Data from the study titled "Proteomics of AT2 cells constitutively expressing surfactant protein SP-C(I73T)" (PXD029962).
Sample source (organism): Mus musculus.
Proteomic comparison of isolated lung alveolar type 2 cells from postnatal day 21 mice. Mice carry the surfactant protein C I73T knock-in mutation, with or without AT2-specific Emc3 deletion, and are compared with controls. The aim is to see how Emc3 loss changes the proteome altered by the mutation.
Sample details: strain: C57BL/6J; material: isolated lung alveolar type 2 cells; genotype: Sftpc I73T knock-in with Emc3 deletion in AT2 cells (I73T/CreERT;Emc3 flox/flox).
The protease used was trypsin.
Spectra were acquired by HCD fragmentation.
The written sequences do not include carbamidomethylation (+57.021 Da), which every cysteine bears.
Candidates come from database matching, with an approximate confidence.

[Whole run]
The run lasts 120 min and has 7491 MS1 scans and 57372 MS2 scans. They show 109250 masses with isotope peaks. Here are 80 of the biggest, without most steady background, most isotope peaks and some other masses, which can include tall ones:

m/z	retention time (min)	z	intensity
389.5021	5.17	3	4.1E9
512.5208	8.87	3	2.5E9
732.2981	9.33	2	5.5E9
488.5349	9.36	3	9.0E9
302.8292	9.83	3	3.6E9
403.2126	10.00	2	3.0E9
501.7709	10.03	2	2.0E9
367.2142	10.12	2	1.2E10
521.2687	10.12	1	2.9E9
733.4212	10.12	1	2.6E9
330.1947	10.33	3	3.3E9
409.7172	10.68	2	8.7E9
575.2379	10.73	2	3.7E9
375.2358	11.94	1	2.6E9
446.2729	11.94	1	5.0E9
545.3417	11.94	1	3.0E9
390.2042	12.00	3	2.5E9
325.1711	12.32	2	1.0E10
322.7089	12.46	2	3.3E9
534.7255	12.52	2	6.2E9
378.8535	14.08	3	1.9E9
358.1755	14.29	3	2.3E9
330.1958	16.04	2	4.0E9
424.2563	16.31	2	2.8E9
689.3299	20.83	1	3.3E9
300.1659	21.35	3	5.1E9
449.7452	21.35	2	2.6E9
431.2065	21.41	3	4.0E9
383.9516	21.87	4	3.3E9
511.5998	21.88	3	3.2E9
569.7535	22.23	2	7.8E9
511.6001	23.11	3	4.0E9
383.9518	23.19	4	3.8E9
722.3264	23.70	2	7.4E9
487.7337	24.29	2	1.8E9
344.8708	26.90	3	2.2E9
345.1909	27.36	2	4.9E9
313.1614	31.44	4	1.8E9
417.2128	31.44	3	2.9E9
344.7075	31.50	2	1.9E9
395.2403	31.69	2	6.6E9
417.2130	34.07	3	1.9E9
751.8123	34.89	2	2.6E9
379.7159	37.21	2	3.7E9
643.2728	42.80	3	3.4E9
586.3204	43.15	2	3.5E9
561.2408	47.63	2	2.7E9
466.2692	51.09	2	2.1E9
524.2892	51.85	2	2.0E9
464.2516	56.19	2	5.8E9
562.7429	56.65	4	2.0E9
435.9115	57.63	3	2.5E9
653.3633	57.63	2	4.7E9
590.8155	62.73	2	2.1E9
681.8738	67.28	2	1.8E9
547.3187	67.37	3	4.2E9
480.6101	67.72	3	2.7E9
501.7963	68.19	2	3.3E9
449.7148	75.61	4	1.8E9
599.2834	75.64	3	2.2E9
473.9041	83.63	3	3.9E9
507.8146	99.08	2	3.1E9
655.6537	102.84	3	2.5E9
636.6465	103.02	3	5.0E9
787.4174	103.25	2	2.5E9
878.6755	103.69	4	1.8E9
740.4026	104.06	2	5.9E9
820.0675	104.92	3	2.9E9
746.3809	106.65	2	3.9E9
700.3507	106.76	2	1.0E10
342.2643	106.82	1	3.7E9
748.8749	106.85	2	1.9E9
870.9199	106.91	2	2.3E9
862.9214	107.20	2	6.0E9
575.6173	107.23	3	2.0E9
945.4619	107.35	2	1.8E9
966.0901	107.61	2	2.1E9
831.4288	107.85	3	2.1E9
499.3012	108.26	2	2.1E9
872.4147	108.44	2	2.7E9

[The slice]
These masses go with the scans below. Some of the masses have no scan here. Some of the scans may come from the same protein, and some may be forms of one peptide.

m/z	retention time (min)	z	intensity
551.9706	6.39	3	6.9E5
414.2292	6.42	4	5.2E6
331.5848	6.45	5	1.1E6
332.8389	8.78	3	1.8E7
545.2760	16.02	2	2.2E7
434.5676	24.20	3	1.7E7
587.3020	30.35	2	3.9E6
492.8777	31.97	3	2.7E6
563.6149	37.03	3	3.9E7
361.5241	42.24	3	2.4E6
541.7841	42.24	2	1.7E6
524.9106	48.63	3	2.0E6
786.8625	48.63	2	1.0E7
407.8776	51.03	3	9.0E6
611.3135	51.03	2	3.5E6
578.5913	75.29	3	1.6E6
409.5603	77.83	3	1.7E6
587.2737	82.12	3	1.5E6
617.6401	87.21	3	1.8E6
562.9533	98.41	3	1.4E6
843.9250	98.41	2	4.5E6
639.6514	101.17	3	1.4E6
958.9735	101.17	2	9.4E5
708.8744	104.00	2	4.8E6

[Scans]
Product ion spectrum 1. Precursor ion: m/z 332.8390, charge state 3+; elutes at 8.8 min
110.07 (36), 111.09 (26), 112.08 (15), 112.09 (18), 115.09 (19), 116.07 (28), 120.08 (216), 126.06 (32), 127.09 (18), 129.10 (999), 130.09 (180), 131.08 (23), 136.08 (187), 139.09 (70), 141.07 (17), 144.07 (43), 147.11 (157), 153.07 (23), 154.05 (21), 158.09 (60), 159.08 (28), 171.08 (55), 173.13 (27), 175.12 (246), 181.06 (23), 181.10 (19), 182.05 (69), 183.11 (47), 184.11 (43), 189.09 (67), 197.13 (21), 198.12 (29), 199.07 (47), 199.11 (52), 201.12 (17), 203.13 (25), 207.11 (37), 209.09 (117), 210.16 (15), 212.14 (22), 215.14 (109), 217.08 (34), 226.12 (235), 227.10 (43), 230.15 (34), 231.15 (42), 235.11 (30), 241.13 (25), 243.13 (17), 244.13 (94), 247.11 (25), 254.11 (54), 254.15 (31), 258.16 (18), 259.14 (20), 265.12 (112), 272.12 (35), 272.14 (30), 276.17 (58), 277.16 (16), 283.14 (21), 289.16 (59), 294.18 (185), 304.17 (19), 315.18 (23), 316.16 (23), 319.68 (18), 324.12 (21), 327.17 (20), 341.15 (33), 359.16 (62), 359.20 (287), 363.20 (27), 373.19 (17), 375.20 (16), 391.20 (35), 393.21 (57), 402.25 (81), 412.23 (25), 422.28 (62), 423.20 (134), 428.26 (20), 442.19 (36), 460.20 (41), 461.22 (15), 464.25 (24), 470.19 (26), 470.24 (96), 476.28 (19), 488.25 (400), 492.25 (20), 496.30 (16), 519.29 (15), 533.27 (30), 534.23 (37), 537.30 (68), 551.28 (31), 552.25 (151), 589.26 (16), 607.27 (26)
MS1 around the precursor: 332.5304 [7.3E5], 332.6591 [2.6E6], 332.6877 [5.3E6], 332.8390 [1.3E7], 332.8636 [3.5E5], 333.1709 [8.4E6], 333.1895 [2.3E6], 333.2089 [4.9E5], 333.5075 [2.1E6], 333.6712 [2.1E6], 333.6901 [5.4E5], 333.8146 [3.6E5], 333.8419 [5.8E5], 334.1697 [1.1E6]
Fragment assignments: 147.11 (y1 +K), 294.18 (y2 +F), 422.28 (y3 +K), 537.30 (y4 +D), 319.68 (y5++ +T), 244.13 (b2 +DK), 359.16 (b3 +D), 460.20 (b4 +T), 129.10 (y1-H2O), 130.09 (y1-NH3), 276.17 (y2-H2O), 277.16 (y2-NH3), 203.13 (y3-NH3++), 519.29 (y4-H2O), 226.12 (b2-H2O), 227.10 (b2-NH3), 341.15 (b3-H2O), 171.08 (b3-H2O++), 442.19 (b4-H2O), 327.17 (precursor-NH3+++), 391.20 (DKF internal), 492.25 (TDKF internal), 120.08 (immonium F)
Leading candidate: DKDTDKFK (99%)

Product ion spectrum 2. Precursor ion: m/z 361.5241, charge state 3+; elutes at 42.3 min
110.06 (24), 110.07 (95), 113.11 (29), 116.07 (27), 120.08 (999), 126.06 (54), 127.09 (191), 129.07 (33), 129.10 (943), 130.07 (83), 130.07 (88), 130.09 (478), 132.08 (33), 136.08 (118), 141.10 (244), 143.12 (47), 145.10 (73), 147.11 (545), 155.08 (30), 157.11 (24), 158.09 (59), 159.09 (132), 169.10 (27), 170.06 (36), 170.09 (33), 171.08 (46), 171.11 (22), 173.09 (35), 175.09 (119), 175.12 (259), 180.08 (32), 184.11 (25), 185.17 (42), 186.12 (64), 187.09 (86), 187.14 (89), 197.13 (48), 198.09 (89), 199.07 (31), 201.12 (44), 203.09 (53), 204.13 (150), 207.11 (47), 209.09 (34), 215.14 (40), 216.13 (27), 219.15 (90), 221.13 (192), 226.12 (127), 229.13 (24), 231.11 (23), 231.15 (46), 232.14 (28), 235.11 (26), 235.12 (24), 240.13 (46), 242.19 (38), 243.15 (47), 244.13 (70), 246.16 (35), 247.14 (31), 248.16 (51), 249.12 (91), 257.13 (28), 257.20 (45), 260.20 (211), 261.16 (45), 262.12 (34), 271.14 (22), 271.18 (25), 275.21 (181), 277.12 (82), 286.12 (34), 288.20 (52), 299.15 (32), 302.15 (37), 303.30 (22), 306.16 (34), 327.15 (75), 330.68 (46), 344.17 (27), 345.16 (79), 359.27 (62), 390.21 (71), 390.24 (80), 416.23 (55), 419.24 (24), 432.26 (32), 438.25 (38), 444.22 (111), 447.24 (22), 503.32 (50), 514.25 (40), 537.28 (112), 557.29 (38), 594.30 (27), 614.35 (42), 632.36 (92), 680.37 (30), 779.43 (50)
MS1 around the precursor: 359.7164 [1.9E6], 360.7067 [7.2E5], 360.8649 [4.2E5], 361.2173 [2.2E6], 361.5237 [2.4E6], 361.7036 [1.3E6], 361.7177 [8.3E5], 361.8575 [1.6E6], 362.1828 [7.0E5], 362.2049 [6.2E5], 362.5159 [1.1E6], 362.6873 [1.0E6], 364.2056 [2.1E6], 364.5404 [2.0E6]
Fragment assignments: 147.11 (y1 +K), 275.21 (y2 +K), 390.24 (y3 +D), 503.32 (y4 +I), 632.36 (y5 +E), 779.43 (y6 +F), 203.09 (b2 +MA), 129.10 (y1-H2O), 130.09 (y1-NH3), 257.20 (y2-H2O), 614.35 (y5-H2O), 286.12 (b3-H2O), 175.09 (a2), 120.08 (immonium F)
Leading candidate: MATFEIDKK (99%)

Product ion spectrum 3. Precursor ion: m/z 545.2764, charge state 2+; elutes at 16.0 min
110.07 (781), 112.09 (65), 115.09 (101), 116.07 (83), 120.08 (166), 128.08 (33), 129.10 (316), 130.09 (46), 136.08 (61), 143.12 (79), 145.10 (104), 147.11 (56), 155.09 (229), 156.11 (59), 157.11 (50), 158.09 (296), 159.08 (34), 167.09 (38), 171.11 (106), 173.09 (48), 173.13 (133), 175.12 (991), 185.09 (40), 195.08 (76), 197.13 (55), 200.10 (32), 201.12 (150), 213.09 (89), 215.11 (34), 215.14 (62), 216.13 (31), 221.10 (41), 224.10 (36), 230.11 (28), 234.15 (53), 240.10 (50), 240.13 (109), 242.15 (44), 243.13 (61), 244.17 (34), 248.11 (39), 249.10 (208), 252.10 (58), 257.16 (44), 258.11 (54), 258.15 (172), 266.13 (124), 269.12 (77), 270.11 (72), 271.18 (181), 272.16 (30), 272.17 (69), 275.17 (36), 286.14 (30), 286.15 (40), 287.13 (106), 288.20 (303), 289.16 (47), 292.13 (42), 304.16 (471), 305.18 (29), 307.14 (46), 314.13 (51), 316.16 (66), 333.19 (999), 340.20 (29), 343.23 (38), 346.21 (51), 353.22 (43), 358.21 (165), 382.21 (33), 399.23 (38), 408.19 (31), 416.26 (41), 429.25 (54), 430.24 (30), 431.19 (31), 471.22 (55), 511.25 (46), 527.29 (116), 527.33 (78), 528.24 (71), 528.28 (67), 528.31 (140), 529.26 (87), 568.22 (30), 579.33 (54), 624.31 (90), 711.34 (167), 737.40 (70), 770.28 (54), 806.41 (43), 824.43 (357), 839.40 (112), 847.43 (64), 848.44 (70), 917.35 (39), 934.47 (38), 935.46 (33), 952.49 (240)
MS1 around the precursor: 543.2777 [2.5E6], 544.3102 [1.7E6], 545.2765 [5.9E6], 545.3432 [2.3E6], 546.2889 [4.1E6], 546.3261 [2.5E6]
Fragment assignments: 288.20 (y2 +RI), 416.26 (y3 +Q), 579.33 (y4 +Y), 737.40 (y6 +SA), 824.43 (y7 +S), 952.49 (y8 +Q), 266.13 (b2 +HQ), 271.18 (y2-NH3), 399.23 (y3-NH3), 806.41 (y7-H2O), 934.47 (y8-H2O), 935.46 (y8-NH3), 248.11 (b2-H2O), 249.10 (b2-NH3), 471.22 (b8-NH3++), 110.07 (immonium H), 112.09 (immonium R-NH3), 136.08 (immonium Y)
Leading candidate: HQSSAYQRI (99%)

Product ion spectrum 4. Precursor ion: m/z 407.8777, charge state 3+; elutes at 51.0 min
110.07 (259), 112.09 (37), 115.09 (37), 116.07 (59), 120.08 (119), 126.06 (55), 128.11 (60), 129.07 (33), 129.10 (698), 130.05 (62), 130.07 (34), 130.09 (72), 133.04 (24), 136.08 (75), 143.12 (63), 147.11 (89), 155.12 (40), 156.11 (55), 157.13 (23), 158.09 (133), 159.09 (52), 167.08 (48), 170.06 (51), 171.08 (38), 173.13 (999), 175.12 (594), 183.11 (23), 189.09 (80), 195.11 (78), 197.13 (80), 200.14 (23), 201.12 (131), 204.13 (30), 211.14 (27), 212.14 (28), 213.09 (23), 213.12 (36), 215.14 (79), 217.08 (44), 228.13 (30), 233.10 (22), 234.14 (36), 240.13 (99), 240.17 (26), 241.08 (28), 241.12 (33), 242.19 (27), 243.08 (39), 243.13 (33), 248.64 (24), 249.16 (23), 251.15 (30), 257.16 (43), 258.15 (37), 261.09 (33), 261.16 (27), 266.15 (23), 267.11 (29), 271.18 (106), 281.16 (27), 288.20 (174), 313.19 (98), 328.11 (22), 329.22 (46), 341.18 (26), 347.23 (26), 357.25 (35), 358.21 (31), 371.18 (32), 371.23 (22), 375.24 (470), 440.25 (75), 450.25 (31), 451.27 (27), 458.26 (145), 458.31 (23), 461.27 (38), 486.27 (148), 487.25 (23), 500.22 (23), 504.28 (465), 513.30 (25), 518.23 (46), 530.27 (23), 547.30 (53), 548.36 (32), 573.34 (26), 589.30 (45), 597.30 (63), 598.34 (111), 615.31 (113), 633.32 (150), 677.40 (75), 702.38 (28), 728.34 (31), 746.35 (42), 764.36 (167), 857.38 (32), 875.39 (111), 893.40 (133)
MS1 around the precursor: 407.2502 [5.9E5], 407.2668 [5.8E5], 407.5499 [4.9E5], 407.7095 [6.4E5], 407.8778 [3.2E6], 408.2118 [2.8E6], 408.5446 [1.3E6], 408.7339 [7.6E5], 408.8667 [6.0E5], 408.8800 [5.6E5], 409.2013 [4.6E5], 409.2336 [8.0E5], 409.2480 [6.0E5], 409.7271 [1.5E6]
Fragment assignments: 175.12 (y1 +R), 288.20 (y2 +I), 375.24 (y3 +S), 504.28 (y4 +E), 633.32 (y5 +E), 764.36 (y6 +M), 893.40 (y7 +E), 201.12 (b2 +SL), 329.22 (b3 +K), 458.26 (b4 +E), 589.30 (b5 +M), 158.09 (y1-NH3), 271.18 (y2-NH3), 358.21 (y3-NH3), 486.27 (y4-H2O), 487.25 (y4-NH3), 615.31 (y5-H2O), 746.35 (y6-H2O), 875.39 (y7-H2O), 183.11 (b2-H2O), 440.25 (b4-H2O), 173.13 (a2), 189.09 (ES-CO internal), 217.08 (ES internal), 233.10 (EM-CO internal), 240.13 (KE-H2O internal), 242.19 (LK internal), 243.08 (EM-H2O internal), 258.15 (KE internal), 261.09 (EM internal), 371.23 (LKE internal), 518.23 (KEME internal), 112.09 (immonium R-NH3)
Leading candidate: SLKEMEESIR (99%)

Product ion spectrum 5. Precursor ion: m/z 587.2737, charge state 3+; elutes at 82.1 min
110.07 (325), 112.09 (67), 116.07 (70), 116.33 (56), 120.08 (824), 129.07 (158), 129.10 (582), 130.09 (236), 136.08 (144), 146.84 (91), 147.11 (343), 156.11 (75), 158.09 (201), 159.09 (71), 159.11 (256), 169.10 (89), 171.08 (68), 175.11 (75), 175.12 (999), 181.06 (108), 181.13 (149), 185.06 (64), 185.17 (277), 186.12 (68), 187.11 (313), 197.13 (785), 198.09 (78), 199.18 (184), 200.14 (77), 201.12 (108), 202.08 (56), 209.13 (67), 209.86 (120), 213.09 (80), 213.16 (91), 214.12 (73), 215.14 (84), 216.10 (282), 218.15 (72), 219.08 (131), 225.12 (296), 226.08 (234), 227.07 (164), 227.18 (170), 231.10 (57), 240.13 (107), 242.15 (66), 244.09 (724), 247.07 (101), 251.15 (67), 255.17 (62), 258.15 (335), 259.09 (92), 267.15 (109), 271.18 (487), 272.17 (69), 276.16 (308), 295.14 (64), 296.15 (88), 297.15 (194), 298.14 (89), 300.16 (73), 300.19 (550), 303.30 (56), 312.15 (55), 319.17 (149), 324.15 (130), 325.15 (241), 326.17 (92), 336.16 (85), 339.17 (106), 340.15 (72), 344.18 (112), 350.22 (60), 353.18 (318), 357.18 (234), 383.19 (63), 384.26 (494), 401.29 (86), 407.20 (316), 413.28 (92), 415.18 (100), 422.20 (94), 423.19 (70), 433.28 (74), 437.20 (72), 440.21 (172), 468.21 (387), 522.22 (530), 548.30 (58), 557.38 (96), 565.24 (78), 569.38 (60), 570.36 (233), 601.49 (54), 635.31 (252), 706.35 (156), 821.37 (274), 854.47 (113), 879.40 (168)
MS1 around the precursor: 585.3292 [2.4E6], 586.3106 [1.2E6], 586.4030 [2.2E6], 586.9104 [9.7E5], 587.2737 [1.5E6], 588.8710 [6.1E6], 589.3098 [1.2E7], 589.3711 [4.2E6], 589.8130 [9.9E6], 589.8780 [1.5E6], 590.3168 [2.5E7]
Fragment assignments: nothing assigned
Leading candidate: unassigned

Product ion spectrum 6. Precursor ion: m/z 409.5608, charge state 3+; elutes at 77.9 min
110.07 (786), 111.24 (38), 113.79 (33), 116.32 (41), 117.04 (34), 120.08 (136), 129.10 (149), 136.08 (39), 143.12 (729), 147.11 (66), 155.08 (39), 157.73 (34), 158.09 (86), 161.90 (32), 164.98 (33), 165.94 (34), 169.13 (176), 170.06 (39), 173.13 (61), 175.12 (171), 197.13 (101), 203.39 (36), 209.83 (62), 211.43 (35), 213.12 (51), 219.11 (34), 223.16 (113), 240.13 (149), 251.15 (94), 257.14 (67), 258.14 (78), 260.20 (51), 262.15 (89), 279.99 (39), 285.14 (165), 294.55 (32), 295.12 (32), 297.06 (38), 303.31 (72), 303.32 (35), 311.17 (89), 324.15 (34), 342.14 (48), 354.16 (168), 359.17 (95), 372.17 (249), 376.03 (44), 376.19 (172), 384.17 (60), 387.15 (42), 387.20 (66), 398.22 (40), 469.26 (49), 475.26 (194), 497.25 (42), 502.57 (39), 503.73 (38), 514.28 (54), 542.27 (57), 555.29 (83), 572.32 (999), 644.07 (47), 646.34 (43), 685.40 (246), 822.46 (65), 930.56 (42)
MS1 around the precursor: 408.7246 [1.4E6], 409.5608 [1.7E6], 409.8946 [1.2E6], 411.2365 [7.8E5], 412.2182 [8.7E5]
Fragment assignments: 175.12 (y1 +R), 262.15 (y2 +S), 376.19 (y3 +N), 475.26 (y4 +V), 572.32 (y5 +P), 685.40 (y6 +L), 822.46 (y7 +H), 258.14 (b3 +GIS), 542.27 (b5 +FH), 158.09 (y1-NH3), 359.17 (y3-NH3), 555.29 (y5-NH3), 240.13 (b3-H2O), 387.20 (b4-H2O), 143.12 (a2), 514.28 (a5), 169.13 (PV-CO internal), 197.13 (PV internal), 223.16 (HL-CO internal), 251.15 (HL internal), 257.14 (FH-CO internal), 285.14 (FH internal), 311.17 (PVN internal), 354.16 (SFH-H2O internal), 372.17 (SFH internal), 398.22 (FHL internal), 110.07 (immonium H), 120.08 (immonium F)
Leading candidate: GISFHLPVNSR (99%)

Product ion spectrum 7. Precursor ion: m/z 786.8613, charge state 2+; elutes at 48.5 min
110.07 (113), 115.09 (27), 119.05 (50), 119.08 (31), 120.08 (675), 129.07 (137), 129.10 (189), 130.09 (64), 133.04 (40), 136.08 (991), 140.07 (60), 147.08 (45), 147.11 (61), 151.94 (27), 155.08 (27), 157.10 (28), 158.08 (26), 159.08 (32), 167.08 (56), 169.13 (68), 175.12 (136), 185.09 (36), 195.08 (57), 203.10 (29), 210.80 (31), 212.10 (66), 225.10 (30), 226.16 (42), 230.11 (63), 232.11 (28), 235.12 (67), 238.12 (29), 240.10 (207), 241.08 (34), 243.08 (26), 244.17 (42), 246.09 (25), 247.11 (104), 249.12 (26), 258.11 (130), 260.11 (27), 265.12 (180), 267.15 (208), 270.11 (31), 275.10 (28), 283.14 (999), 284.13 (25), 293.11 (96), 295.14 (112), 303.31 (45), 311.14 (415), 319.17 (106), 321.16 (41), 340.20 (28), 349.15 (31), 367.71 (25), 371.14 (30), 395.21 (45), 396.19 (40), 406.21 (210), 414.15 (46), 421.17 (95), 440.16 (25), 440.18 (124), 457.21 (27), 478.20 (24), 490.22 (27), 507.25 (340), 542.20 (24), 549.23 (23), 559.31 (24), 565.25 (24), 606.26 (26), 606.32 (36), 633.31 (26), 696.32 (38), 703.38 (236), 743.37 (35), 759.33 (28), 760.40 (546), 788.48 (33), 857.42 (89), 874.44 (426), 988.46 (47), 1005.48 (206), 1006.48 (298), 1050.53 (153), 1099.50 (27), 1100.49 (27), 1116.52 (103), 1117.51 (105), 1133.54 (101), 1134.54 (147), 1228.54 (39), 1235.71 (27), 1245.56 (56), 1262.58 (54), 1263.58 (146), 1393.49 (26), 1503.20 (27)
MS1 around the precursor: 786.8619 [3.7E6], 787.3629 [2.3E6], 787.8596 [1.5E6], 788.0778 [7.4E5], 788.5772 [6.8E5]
Fragment assignments: 175.12 (y1 +R), 319.17 (y3 +GS), 406.21 (y4 +S), 507.25 (y5 +T), 606.32 (y6 +V), 703.38 (y7 +P), 760.40 (y8 +G), 874.44 (y9 +N), 1005.48 (y10 +M), 1133.54 (y11 +Q), 1262.58 (y12 +E), 311.14 (b2 +FY), 440.18 (b3 +E), 490.22 (y5-NH3), 743.37 (y8-NH3), 857.42 (y9-NH3), 988.46 (y10-NH3), 1116.52 (y11-NH3), 1245.56 (y12-NH3), 283.14 (a2), 155.08 (GP internal), 230.11 (EQ-CO internal), 232.11 (QM-CO internal), 240.10 (EQ-H2O internal), 246.09 (MN internal), 258.11 (EQ internal), 260.11 (QM internal), 265.12 (YE-CO internal), 275.10 (YE-H2O internal), 293.11 (YE internal), 421.17 (YEQ internal), 120.08 (immonium F), 136.08 (immonium Y), 1117.51 (y11-NH3 isotope)
Leading candidate: FYEQMNGPVTSGSR (99%)

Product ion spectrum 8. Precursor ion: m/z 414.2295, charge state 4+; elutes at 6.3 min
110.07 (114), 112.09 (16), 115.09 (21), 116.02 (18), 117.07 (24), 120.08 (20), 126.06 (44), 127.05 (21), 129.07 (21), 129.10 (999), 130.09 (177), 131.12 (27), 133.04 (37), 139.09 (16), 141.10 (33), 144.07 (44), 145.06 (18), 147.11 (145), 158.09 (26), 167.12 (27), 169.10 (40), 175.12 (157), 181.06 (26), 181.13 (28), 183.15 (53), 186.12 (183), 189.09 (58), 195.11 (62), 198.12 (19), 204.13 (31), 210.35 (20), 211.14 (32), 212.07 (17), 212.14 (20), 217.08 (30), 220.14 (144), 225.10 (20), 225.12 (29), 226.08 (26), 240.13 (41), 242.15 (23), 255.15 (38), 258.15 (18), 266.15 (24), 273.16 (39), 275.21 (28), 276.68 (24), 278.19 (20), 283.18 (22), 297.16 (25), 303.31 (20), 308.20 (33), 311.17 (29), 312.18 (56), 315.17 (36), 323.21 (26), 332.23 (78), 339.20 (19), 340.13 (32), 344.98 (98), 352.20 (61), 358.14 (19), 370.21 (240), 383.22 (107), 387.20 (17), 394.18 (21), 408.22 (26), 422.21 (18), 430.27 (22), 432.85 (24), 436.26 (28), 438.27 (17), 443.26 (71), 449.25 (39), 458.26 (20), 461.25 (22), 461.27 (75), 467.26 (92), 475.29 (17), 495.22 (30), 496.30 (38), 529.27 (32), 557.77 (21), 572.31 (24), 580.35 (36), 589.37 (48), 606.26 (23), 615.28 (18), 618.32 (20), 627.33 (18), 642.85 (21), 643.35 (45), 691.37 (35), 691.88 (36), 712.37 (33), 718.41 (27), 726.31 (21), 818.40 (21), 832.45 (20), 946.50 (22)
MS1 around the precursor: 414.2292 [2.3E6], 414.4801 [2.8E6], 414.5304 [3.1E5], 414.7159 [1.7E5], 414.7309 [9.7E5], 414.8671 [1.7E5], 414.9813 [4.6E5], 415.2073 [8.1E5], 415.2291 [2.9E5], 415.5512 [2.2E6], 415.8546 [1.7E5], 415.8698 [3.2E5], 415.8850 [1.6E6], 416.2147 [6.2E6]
Fragment assignments: 147.11 (y1 +K), 275.21 (y2 +K), 332.23 (y3 +G), 461.27 (y4 +E), 589.37 (y5 +K), 718.41 (y6 +E), 832.45 (y7 +N), 946.50 (y8 +N), 642.85 (y11++ +PLQ), 691.37 (y12++ +P), 461.25 (y12+++), 145.06 (b2 +SG), 273.16 (b3 +K), 370.21 (b4 +P), 467.26 (b5 +P), 580.35 (b6 +L), 129.10 (y1-H2O), 130.09 (y1-NH3), 443.26 (y4-H2O), 529.27 (y9-NH3++), 127.05 (b2-H2O), 255.15 (b3-H2O), 352.20 (b4-H2O), 449.25 (b5-H2O), 117.07 (a2), 283.18 (GKP internal), 297.16 (KEG-H2O internal), 308.20 (PPL internal), 315.17 (KEG internal), 323.21 (KPP internal), 339.20 (PLQ internal), 340.13 (NNE-H2O internal), 358.14 (NNE internal), 436.26 (PPLQ internal), 691.88 (y12++ isotope)
Leading candidate: SGKPPLQNNEKEGKK (99%)

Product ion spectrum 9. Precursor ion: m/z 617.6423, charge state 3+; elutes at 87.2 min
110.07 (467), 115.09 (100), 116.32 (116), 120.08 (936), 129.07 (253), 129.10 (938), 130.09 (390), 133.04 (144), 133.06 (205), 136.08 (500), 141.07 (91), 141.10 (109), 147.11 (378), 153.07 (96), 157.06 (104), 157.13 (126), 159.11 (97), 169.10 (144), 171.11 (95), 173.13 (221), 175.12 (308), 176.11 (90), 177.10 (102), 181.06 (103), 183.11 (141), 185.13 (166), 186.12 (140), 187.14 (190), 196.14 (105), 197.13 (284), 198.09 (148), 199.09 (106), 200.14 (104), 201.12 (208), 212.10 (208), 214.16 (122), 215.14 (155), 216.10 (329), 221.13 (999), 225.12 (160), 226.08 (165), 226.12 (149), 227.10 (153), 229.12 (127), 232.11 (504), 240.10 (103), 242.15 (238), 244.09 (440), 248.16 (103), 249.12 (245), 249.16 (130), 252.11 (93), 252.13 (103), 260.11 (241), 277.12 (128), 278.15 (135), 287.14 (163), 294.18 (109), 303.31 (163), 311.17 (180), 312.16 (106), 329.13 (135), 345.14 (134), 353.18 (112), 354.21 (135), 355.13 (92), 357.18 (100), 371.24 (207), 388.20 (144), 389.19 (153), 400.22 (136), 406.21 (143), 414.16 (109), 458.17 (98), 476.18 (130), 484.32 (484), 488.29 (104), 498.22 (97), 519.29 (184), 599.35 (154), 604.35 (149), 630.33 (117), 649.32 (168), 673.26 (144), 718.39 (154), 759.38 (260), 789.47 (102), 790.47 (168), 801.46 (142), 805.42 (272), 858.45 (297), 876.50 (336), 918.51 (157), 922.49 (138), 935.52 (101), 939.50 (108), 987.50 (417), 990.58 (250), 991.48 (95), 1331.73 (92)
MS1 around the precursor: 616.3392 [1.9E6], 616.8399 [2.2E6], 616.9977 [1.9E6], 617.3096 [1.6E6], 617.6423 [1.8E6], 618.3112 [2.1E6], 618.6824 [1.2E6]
Fragment assignments: 147.11 (y1 +K), 278.15 (y2 +M), 406.21 (y3 +Q), 519.29 (y4 +L), 718.39 (y6 +AQ), 805.42 (y7 +S), 918.51 (y8 +L), 260.11 (b2 +CV), 476.18 (b4 +SE), 129.10 (y1-H2O), 130.09 (y1-NH3), 388.20 (y3-H2O), 389.19 (y3-NH3), 630.33 (y5-NH3), 329.13 (b3-H2O), 458.17 (b4-H2O), 673.26 (b6-H2O), 133.04 (a1), 232.11 (a2)
Leading candidate: CVSEQSIQLSAQLQMK with an M+1 precursor (50%) or CVSEQSIQ(+0.98)LSAQLQMK (35%)
The extra dalton could be deamidation or an isotope peak.

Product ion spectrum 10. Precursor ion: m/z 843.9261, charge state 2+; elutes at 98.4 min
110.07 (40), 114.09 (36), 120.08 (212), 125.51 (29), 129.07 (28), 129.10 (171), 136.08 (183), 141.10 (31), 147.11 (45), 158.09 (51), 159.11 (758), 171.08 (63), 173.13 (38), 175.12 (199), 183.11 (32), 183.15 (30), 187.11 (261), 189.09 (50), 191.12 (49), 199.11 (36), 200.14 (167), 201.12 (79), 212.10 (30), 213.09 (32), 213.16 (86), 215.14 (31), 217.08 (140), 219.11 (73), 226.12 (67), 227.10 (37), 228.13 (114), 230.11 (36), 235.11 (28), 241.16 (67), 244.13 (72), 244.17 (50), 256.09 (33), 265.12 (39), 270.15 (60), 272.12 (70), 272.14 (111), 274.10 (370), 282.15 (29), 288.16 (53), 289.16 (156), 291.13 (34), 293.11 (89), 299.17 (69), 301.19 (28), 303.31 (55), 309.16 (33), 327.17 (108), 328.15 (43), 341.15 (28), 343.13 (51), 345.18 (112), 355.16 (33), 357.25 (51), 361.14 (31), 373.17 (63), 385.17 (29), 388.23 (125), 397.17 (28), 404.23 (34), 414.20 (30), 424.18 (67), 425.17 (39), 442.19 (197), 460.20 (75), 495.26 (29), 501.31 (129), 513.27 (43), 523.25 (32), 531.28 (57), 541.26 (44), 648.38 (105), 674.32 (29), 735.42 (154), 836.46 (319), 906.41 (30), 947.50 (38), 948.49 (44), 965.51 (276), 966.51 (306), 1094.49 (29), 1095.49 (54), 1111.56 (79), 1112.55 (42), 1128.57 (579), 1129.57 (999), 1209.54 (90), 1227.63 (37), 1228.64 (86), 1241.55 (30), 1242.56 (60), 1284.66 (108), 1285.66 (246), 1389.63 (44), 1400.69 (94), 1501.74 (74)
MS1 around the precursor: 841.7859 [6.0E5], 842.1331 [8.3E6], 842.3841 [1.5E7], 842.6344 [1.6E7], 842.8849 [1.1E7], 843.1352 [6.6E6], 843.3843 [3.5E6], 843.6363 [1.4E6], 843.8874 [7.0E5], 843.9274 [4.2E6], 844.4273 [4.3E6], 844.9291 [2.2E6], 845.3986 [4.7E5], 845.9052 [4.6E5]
Fragment assignments: 175.12 (y1 +R), 289.16 (y2 +N), 388.23 (y3 +V), 501.31 (y4 +L), 648.38 (y5 +F), 735.42 (y6 +S), 836.46 (y7 +T), 965.51 (y8 +E), 1128.57 (y9 +Y), 1227.63 (y10 +V), 1284.66 (y11 +G), 187.11 (b2 +SV), 288.16 (b3 +T), 460.20 (b5 +DG), 158.09 (y1-NH3), 272.14 (y2-NH3), 947.50 (y8-H2O), 270.15 (b3-H2O), 385.17 (b4-H2O), 442.19 (b5-H2O), 541.26 (b6-H2O), 159.11 (a2), 171.08 (TS-H2O internal), 173.13 (VT-CO internal), 183.11 (VT-H2O internal), 189.09 (TS internal), 201.12 (VT internal), 213.16 (LV internal), 217.08 (TD internal), 235.11 (SF internal), 256.09 (TDG-H2O internal), 265.12 (YE-CO internal), 272.12 (DGV internal), 274.10 (TDG internal), 293.11 (YE internal), 373.17 (VTDG internal), 120.08 (immonium F), 136.08 (immonium Y), 948.49 (y8-H2O isotope), 966.51 (y8 isotope)
Leading candidate: SVTDGVYETSFLVNR (99%)

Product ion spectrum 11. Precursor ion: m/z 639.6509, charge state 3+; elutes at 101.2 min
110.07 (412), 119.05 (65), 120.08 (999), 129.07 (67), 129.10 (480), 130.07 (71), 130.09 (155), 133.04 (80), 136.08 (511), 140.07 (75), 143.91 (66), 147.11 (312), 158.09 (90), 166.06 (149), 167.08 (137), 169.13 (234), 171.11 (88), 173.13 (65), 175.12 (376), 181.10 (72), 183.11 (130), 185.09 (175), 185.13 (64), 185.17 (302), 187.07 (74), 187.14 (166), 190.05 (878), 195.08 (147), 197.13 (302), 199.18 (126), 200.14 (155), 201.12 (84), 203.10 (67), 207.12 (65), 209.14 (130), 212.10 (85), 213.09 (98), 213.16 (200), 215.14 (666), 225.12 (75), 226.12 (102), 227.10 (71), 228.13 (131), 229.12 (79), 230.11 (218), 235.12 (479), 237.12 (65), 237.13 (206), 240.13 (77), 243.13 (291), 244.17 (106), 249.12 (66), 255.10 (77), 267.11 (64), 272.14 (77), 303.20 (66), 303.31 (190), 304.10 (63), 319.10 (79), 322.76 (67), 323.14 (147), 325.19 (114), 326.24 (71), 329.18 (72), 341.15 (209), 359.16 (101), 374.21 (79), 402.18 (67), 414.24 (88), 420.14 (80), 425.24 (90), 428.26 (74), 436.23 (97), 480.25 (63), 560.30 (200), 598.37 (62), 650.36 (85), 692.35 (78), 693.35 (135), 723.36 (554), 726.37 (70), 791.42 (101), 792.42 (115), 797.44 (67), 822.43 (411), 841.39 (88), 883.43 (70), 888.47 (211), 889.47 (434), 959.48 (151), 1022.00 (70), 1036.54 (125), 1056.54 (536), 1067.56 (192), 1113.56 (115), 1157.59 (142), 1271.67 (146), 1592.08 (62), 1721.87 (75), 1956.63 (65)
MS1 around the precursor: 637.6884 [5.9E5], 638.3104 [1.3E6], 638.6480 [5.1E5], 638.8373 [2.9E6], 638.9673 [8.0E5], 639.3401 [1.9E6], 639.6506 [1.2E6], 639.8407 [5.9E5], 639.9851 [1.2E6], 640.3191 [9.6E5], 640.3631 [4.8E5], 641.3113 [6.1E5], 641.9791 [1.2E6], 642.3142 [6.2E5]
Fragment assignments: 175.12 (y1 +R), 374.21 (y3 +AQ), 560.30 (y4 +W), 723.36 (y5 +Y), 822.43 (y6 +V), 959.48 (y7 +H), 480.25 (y7++), 1056.54 (y8 +P), 1157.59 (y9 +T), 190.05 (b1 +(+42.01)-M(+15.99)), 319.10 (b2 +E), 420.14 (b3 +T), 158.09 (y1-NH3), 272.14 (y4-NH3++), 791.42 (y13-NH3++), 255.10 (b2-CH4SO), 329.18 (TQV internal), 341.15 (ETQ-H2O internal), 359.16 (ETQ internal), 110.07 (immonium H), 136.08 (immonium Y)
Leading candidate: (+42.01)-M(+15.99)ETQVLTPHVYWAQR (99%)
Apparently also in the isolation window: IVLLDSSLEYK/2 at m/z 640.37, with 147.11 (y1), 213.16 (b2), 326.24 (b3), 726.37 (y6), 841.39 (y7), 1067.56 (y9)

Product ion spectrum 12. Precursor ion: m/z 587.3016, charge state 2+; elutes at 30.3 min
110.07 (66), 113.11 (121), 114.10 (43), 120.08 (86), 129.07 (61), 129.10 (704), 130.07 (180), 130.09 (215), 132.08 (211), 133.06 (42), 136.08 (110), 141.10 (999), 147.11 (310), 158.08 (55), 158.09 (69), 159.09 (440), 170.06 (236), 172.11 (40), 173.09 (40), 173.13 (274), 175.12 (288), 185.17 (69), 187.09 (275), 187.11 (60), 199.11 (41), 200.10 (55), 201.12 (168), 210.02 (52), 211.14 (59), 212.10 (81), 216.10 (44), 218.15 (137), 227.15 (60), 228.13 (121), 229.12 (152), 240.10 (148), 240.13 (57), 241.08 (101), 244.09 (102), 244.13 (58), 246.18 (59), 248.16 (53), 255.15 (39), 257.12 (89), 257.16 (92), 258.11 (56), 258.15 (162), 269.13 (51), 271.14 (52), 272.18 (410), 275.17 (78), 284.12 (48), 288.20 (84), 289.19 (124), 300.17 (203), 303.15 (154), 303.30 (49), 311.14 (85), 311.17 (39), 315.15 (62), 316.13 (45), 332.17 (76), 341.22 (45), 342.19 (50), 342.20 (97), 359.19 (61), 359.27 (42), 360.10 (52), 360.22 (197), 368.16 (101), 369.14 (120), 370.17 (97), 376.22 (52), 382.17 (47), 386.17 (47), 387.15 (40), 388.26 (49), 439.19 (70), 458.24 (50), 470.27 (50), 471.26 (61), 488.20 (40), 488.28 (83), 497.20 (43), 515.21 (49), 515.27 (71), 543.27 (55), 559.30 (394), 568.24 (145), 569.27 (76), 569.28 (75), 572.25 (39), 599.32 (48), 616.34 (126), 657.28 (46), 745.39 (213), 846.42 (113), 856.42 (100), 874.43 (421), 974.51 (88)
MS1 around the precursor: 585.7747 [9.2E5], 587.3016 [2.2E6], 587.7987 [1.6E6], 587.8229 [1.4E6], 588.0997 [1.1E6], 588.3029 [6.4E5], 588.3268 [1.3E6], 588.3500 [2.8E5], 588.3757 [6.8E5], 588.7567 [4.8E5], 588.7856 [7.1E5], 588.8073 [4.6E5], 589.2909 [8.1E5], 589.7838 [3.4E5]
Fragment assignments: 147.11 (y1 +K), 218.15 (y2 +A), 289.19 (y3 +A), 360.22 (y4 +A), 488.28 (y5 +Q), 616.34 (y6 +Q), 745.39 (y7 +E), 874.43 (y8 +E), 300.17 (b2 +LW), 129.10 (y1-H2O), 130.09 (y1-NH3), 201.12 (y2-NH3), 471.26 (y5-NH3), 599.32 (y6-NH3), 856.42 (y8-H2O), 272.18 (a2), 271.14 (QAA internal), 368.16 (EQQ-H2O internal), 369.14 (EEQ-H2O internal), 386.17 (EQQ internal), 387.15 (EEQ internal), 515.21 (EEQQ internal), 159.09 (immonium W)
Leading candidate: LWEEQQAAAK (99%)

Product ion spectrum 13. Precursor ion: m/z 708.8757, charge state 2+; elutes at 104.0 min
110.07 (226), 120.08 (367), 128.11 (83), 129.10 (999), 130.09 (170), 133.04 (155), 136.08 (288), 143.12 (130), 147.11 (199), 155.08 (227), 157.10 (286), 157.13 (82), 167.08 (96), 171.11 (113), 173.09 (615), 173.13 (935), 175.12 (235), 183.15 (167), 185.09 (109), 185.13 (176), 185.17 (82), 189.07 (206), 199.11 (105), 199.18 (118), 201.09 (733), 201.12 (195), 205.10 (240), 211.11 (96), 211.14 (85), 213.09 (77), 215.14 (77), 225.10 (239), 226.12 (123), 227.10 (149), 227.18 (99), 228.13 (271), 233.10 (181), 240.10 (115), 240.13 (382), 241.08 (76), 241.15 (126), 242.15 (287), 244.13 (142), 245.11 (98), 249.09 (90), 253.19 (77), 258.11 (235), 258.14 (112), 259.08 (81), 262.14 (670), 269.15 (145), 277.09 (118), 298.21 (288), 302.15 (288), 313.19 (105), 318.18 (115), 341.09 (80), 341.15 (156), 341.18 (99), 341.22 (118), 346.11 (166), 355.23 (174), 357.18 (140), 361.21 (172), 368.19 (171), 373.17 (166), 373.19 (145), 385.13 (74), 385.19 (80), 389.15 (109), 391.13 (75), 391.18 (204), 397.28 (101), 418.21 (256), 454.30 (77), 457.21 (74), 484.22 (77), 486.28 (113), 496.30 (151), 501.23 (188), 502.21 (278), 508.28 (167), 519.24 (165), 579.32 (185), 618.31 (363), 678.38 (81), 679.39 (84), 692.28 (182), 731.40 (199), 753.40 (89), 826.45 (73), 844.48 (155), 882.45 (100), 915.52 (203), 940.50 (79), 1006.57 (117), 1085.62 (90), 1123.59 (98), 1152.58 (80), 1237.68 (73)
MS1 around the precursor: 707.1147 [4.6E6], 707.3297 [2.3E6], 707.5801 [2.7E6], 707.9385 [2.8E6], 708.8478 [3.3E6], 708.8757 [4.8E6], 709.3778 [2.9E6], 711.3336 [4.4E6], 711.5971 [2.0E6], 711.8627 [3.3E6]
Fragment assignments: 262.14 (y2 +KD), 391.18 (y3 +E), 519.24 (y4 +Q), 618.31 (y5 +V), 731.40 (y6 +I), 844.48 (y7 +L), 915.52 (y8 +A), 1085.62 (y10 +GL), 201.09 (b2 +AE), 389.15 (b4 +MG), 244.13 (y2-H2O), 245.11 (y2-NH3), 373.17 (y3-H2O), 501.23 (y4-H2O), 502.21 (y4-NH3), 484.22 (b5-H2O), 173.09 (a2), 242.15 (GLA internal), 298.21 (LAL internal), 302.15 (MGL internal), 341.22 (IVQ internal), 355.23 (GLAL internal), 357.18 (VQE internal), 373.19 (MGLA internal), 397.28 (ALIV internal), 454.30 (LIVQ internal)
Leading candidate: AEMGLALIVQEKD (99%)

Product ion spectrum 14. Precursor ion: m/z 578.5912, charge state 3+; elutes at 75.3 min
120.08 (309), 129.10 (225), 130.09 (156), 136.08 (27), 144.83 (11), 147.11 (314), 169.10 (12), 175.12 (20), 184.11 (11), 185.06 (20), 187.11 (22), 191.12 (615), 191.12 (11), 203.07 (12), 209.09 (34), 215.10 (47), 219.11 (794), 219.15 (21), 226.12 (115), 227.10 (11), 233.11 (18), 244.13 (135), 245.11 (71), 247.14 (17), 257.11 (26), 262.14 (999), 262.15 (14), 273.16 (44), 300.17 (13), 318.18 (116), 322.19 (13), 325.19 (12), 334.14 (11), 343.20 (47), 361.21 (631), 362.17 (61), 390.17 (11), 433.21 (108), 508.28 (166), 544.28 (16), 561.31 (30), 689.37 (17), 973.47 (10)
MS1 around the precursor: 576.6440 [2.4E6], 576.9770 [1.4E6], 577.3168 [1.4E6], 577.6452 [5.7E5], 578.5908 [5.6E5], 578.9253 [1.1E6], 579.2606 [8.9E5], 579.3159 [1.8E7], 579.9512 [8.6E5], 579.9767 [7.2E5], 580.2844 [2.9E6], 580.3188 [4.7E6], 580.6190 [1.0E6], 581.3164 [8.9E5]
Fragment assignments: 175.12 (y1 +R), 203.07 (a2), 120.08 (immonium F), 136.08 (immonium Y)
Leading candidate: DDFNSGYRDDFLGGR (60%) or EYNSTGDYRSEAVDK (5%)
Another sequence also explains some of the peaks.

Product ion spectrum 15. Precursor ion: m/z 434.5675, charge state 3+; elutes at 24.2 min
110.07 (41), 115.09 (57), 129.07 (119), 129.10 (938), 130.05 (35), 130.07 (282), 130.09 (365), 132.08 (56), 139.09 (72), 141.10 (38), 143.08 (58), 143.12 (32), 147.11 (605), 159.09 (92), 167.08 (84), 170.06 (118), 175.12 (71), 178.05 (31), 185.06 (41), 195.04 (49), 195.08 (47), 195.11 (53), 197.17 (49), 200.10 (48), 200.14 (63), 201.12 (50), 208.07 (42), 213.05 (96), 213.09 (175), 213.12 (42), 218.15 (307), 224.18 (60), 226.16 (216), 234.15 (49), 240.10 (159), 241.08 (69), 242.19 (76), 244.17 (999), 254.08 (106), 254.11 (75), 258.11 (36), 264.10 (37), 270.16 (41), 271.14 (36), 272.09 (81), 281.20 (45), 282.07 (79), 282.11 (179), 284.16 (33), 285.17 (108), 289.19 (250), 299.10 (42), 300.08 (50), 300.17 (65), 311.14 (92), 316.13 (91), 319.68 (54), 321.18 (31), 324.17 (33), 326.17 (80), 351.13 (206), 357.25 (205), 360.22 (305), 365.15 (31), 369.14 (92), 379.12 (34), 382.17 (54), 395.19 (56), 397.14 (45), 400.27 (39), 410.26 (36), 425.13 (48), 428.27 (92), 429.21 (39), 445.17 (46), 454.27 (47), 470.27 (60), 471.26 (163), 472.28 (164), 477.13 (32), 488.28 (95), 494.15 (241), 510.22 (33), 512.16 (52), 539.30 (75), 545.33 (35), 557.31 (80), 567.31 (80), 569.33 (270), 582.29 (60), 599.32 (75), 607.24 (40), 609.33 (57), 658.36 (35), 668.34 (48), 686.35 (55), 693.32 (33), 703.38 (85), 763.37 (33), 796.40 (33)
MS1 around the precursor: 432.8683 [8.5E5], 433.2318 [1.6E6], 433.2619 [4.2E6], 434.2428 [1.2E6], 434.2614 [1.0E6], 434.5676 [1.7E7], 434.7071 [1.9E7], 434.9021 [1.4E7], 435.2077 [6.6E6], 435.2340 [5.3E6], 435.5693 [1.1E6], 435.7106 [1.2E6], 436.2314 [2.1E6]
Compared with scan 12, this peptide measures about 128.09 Da heavier. Shared peaks include scan 12's y1, y2, y3, y4 and y5. Shifted by that mass: scan 12's b2 to 428.27 (b3 here).
Fragment assignments: 147.11 (y1 +K), 218.15 (y2 +A), 289.19 (y3 +A), 360.22 (y4 +A), 488.28 (y5 +Q), 242.19 (b2 +KL), 428.27 (b3 +W), 557.31 (b4 +E), 686.35 (b5 +E), 129.10 (y1-H2O), 130.09 (y1-NH3), 200.14 (y2-H2O), 201.12 (y2-NH3), 471.26 (y5-NH3), 599.32 (y6-NH3), 224.18 (b2-H2O), 410.26 (b3-H2O), 539.30 (b4-H2O), 668.34 (b5-H2O), 796.40 (b6-H2O), 400.27 (a3), 658.36 (a5), 271.14 (QAA internal), 429.21 (LWE internal), 445.17 (WEE internal), 159.09 (immonium W)
Leading candidate: KLWEEQQAAAK (99%)

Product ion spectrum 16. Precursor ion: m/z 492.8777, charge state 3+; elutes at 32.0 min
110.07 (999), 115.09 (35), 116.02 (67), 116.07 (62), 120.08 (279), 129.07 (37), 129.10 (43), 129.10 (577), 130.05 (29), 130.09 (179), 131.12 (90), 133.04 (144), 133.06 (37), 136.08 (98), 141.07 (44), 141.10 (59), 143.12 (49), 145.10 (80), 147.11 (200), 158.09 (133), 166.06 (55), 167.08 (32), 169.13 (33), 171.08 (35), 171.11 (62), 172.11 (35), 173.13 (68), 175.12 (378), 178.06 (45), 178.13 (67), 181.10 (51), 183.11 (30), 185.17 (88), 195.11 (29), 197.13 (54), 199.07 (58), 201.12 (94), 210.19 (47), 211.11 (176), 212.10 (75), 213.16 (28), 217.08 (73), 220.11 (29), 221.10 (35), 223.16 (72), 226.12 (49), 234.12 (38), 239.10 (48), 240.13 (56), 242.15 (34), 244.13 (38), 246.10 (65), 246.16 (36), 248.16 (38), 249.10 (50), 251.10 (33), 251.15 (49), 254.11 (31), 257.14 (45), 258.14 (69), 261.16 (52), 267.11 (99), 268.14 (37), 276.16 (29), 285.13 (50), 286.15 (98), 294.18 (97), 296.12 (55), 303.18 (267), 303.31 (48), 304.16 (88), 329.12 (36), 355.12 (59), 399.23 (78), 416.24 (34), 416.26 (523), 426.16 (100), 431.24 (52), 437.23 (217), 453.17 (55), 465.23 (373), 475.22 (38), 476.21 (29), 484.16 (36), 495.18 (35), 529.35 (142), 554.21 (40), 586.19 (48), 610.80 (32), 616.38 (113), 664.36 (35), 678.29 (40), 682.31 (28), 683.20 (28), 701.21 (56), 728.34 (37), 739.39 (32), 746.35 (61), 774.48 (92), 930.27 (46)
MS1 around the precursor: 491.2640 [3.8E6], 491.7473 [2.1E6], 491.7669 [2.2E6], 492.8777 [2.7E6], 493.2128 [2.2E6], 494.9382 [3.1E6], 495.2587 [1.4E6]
Fragment assignments: 175.12 (y1 +R), 246.16 (y2 +A), 303.18 (y3 +G), 416.26 (y4 +L), 529.35 (y5 +I), 616.38 (y6 +S), 355.12 (b3 +GCH), 178.06 (b3++), 426.16 (b4 +A), 586.19 (b5 +C), 701.21 (b6 +D), 158.09 (y1-NH3), 286.15 (y3-NH3), 399.23 (y4-NH3), 683.20 (b6-H2O), 930.27 (b8-H2O), 242.15 (LGA internal), 484.16 (HACD internal), 110.07 (immonium H), 133.04 (immonium C(cam))
Leading candidate: GCHACDCSILGAR (99%)

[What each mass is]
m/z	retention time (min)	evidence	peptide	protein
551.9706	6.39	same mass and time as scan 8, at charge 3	SGKPPLQNNEKEGKK	Abcd3
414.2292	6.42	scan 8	SGKPPLQNNEKEGKK	Abcd3
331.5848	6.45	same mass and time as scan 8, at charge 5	SGKPPLQNNEKEGKK	Abcd3
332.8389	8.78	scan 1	DKDTDKFK	Eif4h
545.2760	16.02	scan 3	HQSSAYQRI	Lamp3
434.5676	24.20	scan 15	KLWEEQQAAAK	Prkcsh
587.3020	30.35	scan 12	LWEEQQAAAK	Prkcsh
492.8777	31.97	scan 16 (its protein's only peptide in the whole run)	GCHACDCSILGAR	Lamb3 (rests on one peptide)
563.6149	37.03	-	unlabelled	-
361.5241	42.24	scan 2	MATFEIDKK	Ide
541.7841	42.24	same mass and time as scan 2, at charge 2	MATFEIDKK	Ide
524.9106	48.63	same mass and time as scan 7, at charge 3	FYEQMNGPVTSGSR	Eef1d
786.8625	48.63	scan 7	FYEQMNGPVTSGSR	Eef1d
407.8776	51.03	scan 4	SLKEMEESIR	Prkcsh
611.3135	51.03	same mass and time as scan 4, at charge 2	SLKEMEESIR	Prkcsh
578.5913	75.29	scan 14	DDFNSGYRDDFLGGR (uncertain)	Eif4h, if the peptide is right
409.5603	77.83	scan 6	GISFHLPVNSR	Tmed10
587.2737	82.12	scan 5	unlabelled	-
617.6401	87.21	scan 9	CVSEQSIQLSAQLQMK with an M+1 precursor (uncertain)	Lamp3
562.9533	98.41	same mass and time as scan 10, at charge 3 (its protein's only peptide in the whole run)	SVTDGVYETSFLVNR	H2-Aa (or a close relative) (rests on one peptide)
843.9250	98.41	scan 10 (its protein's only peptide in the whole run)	SVTDGVYETSFLVNR	H2-Aa (or a close relative) (rests on one peptide)
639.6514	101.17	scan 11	(+42.01)-M(+15.99)ETQVLTPHVYWAQR	Hacd3
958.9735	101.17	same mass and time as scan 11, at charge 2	(+42.01)-M(+15.99)ETQVLTPHVYWAQR	Hacd3
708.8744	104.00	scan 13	AEMGLALIVQEKD	Lamp3

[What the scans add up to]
- Scans 3, 9 and 13: 3 peptides of Lysosome-associated membrane glycoprotein 3 (Lamp3, Q7TST5). These scans cover residues 235-247, 334-349 and 403-411 of its 411 residues.
- Scans 4, 12 and 15: 3 peptides of Glucosidase 2 subunit beta (Prkcsh, O08795). These scans cover residues 196-206 and 376-385 of its 521 residues.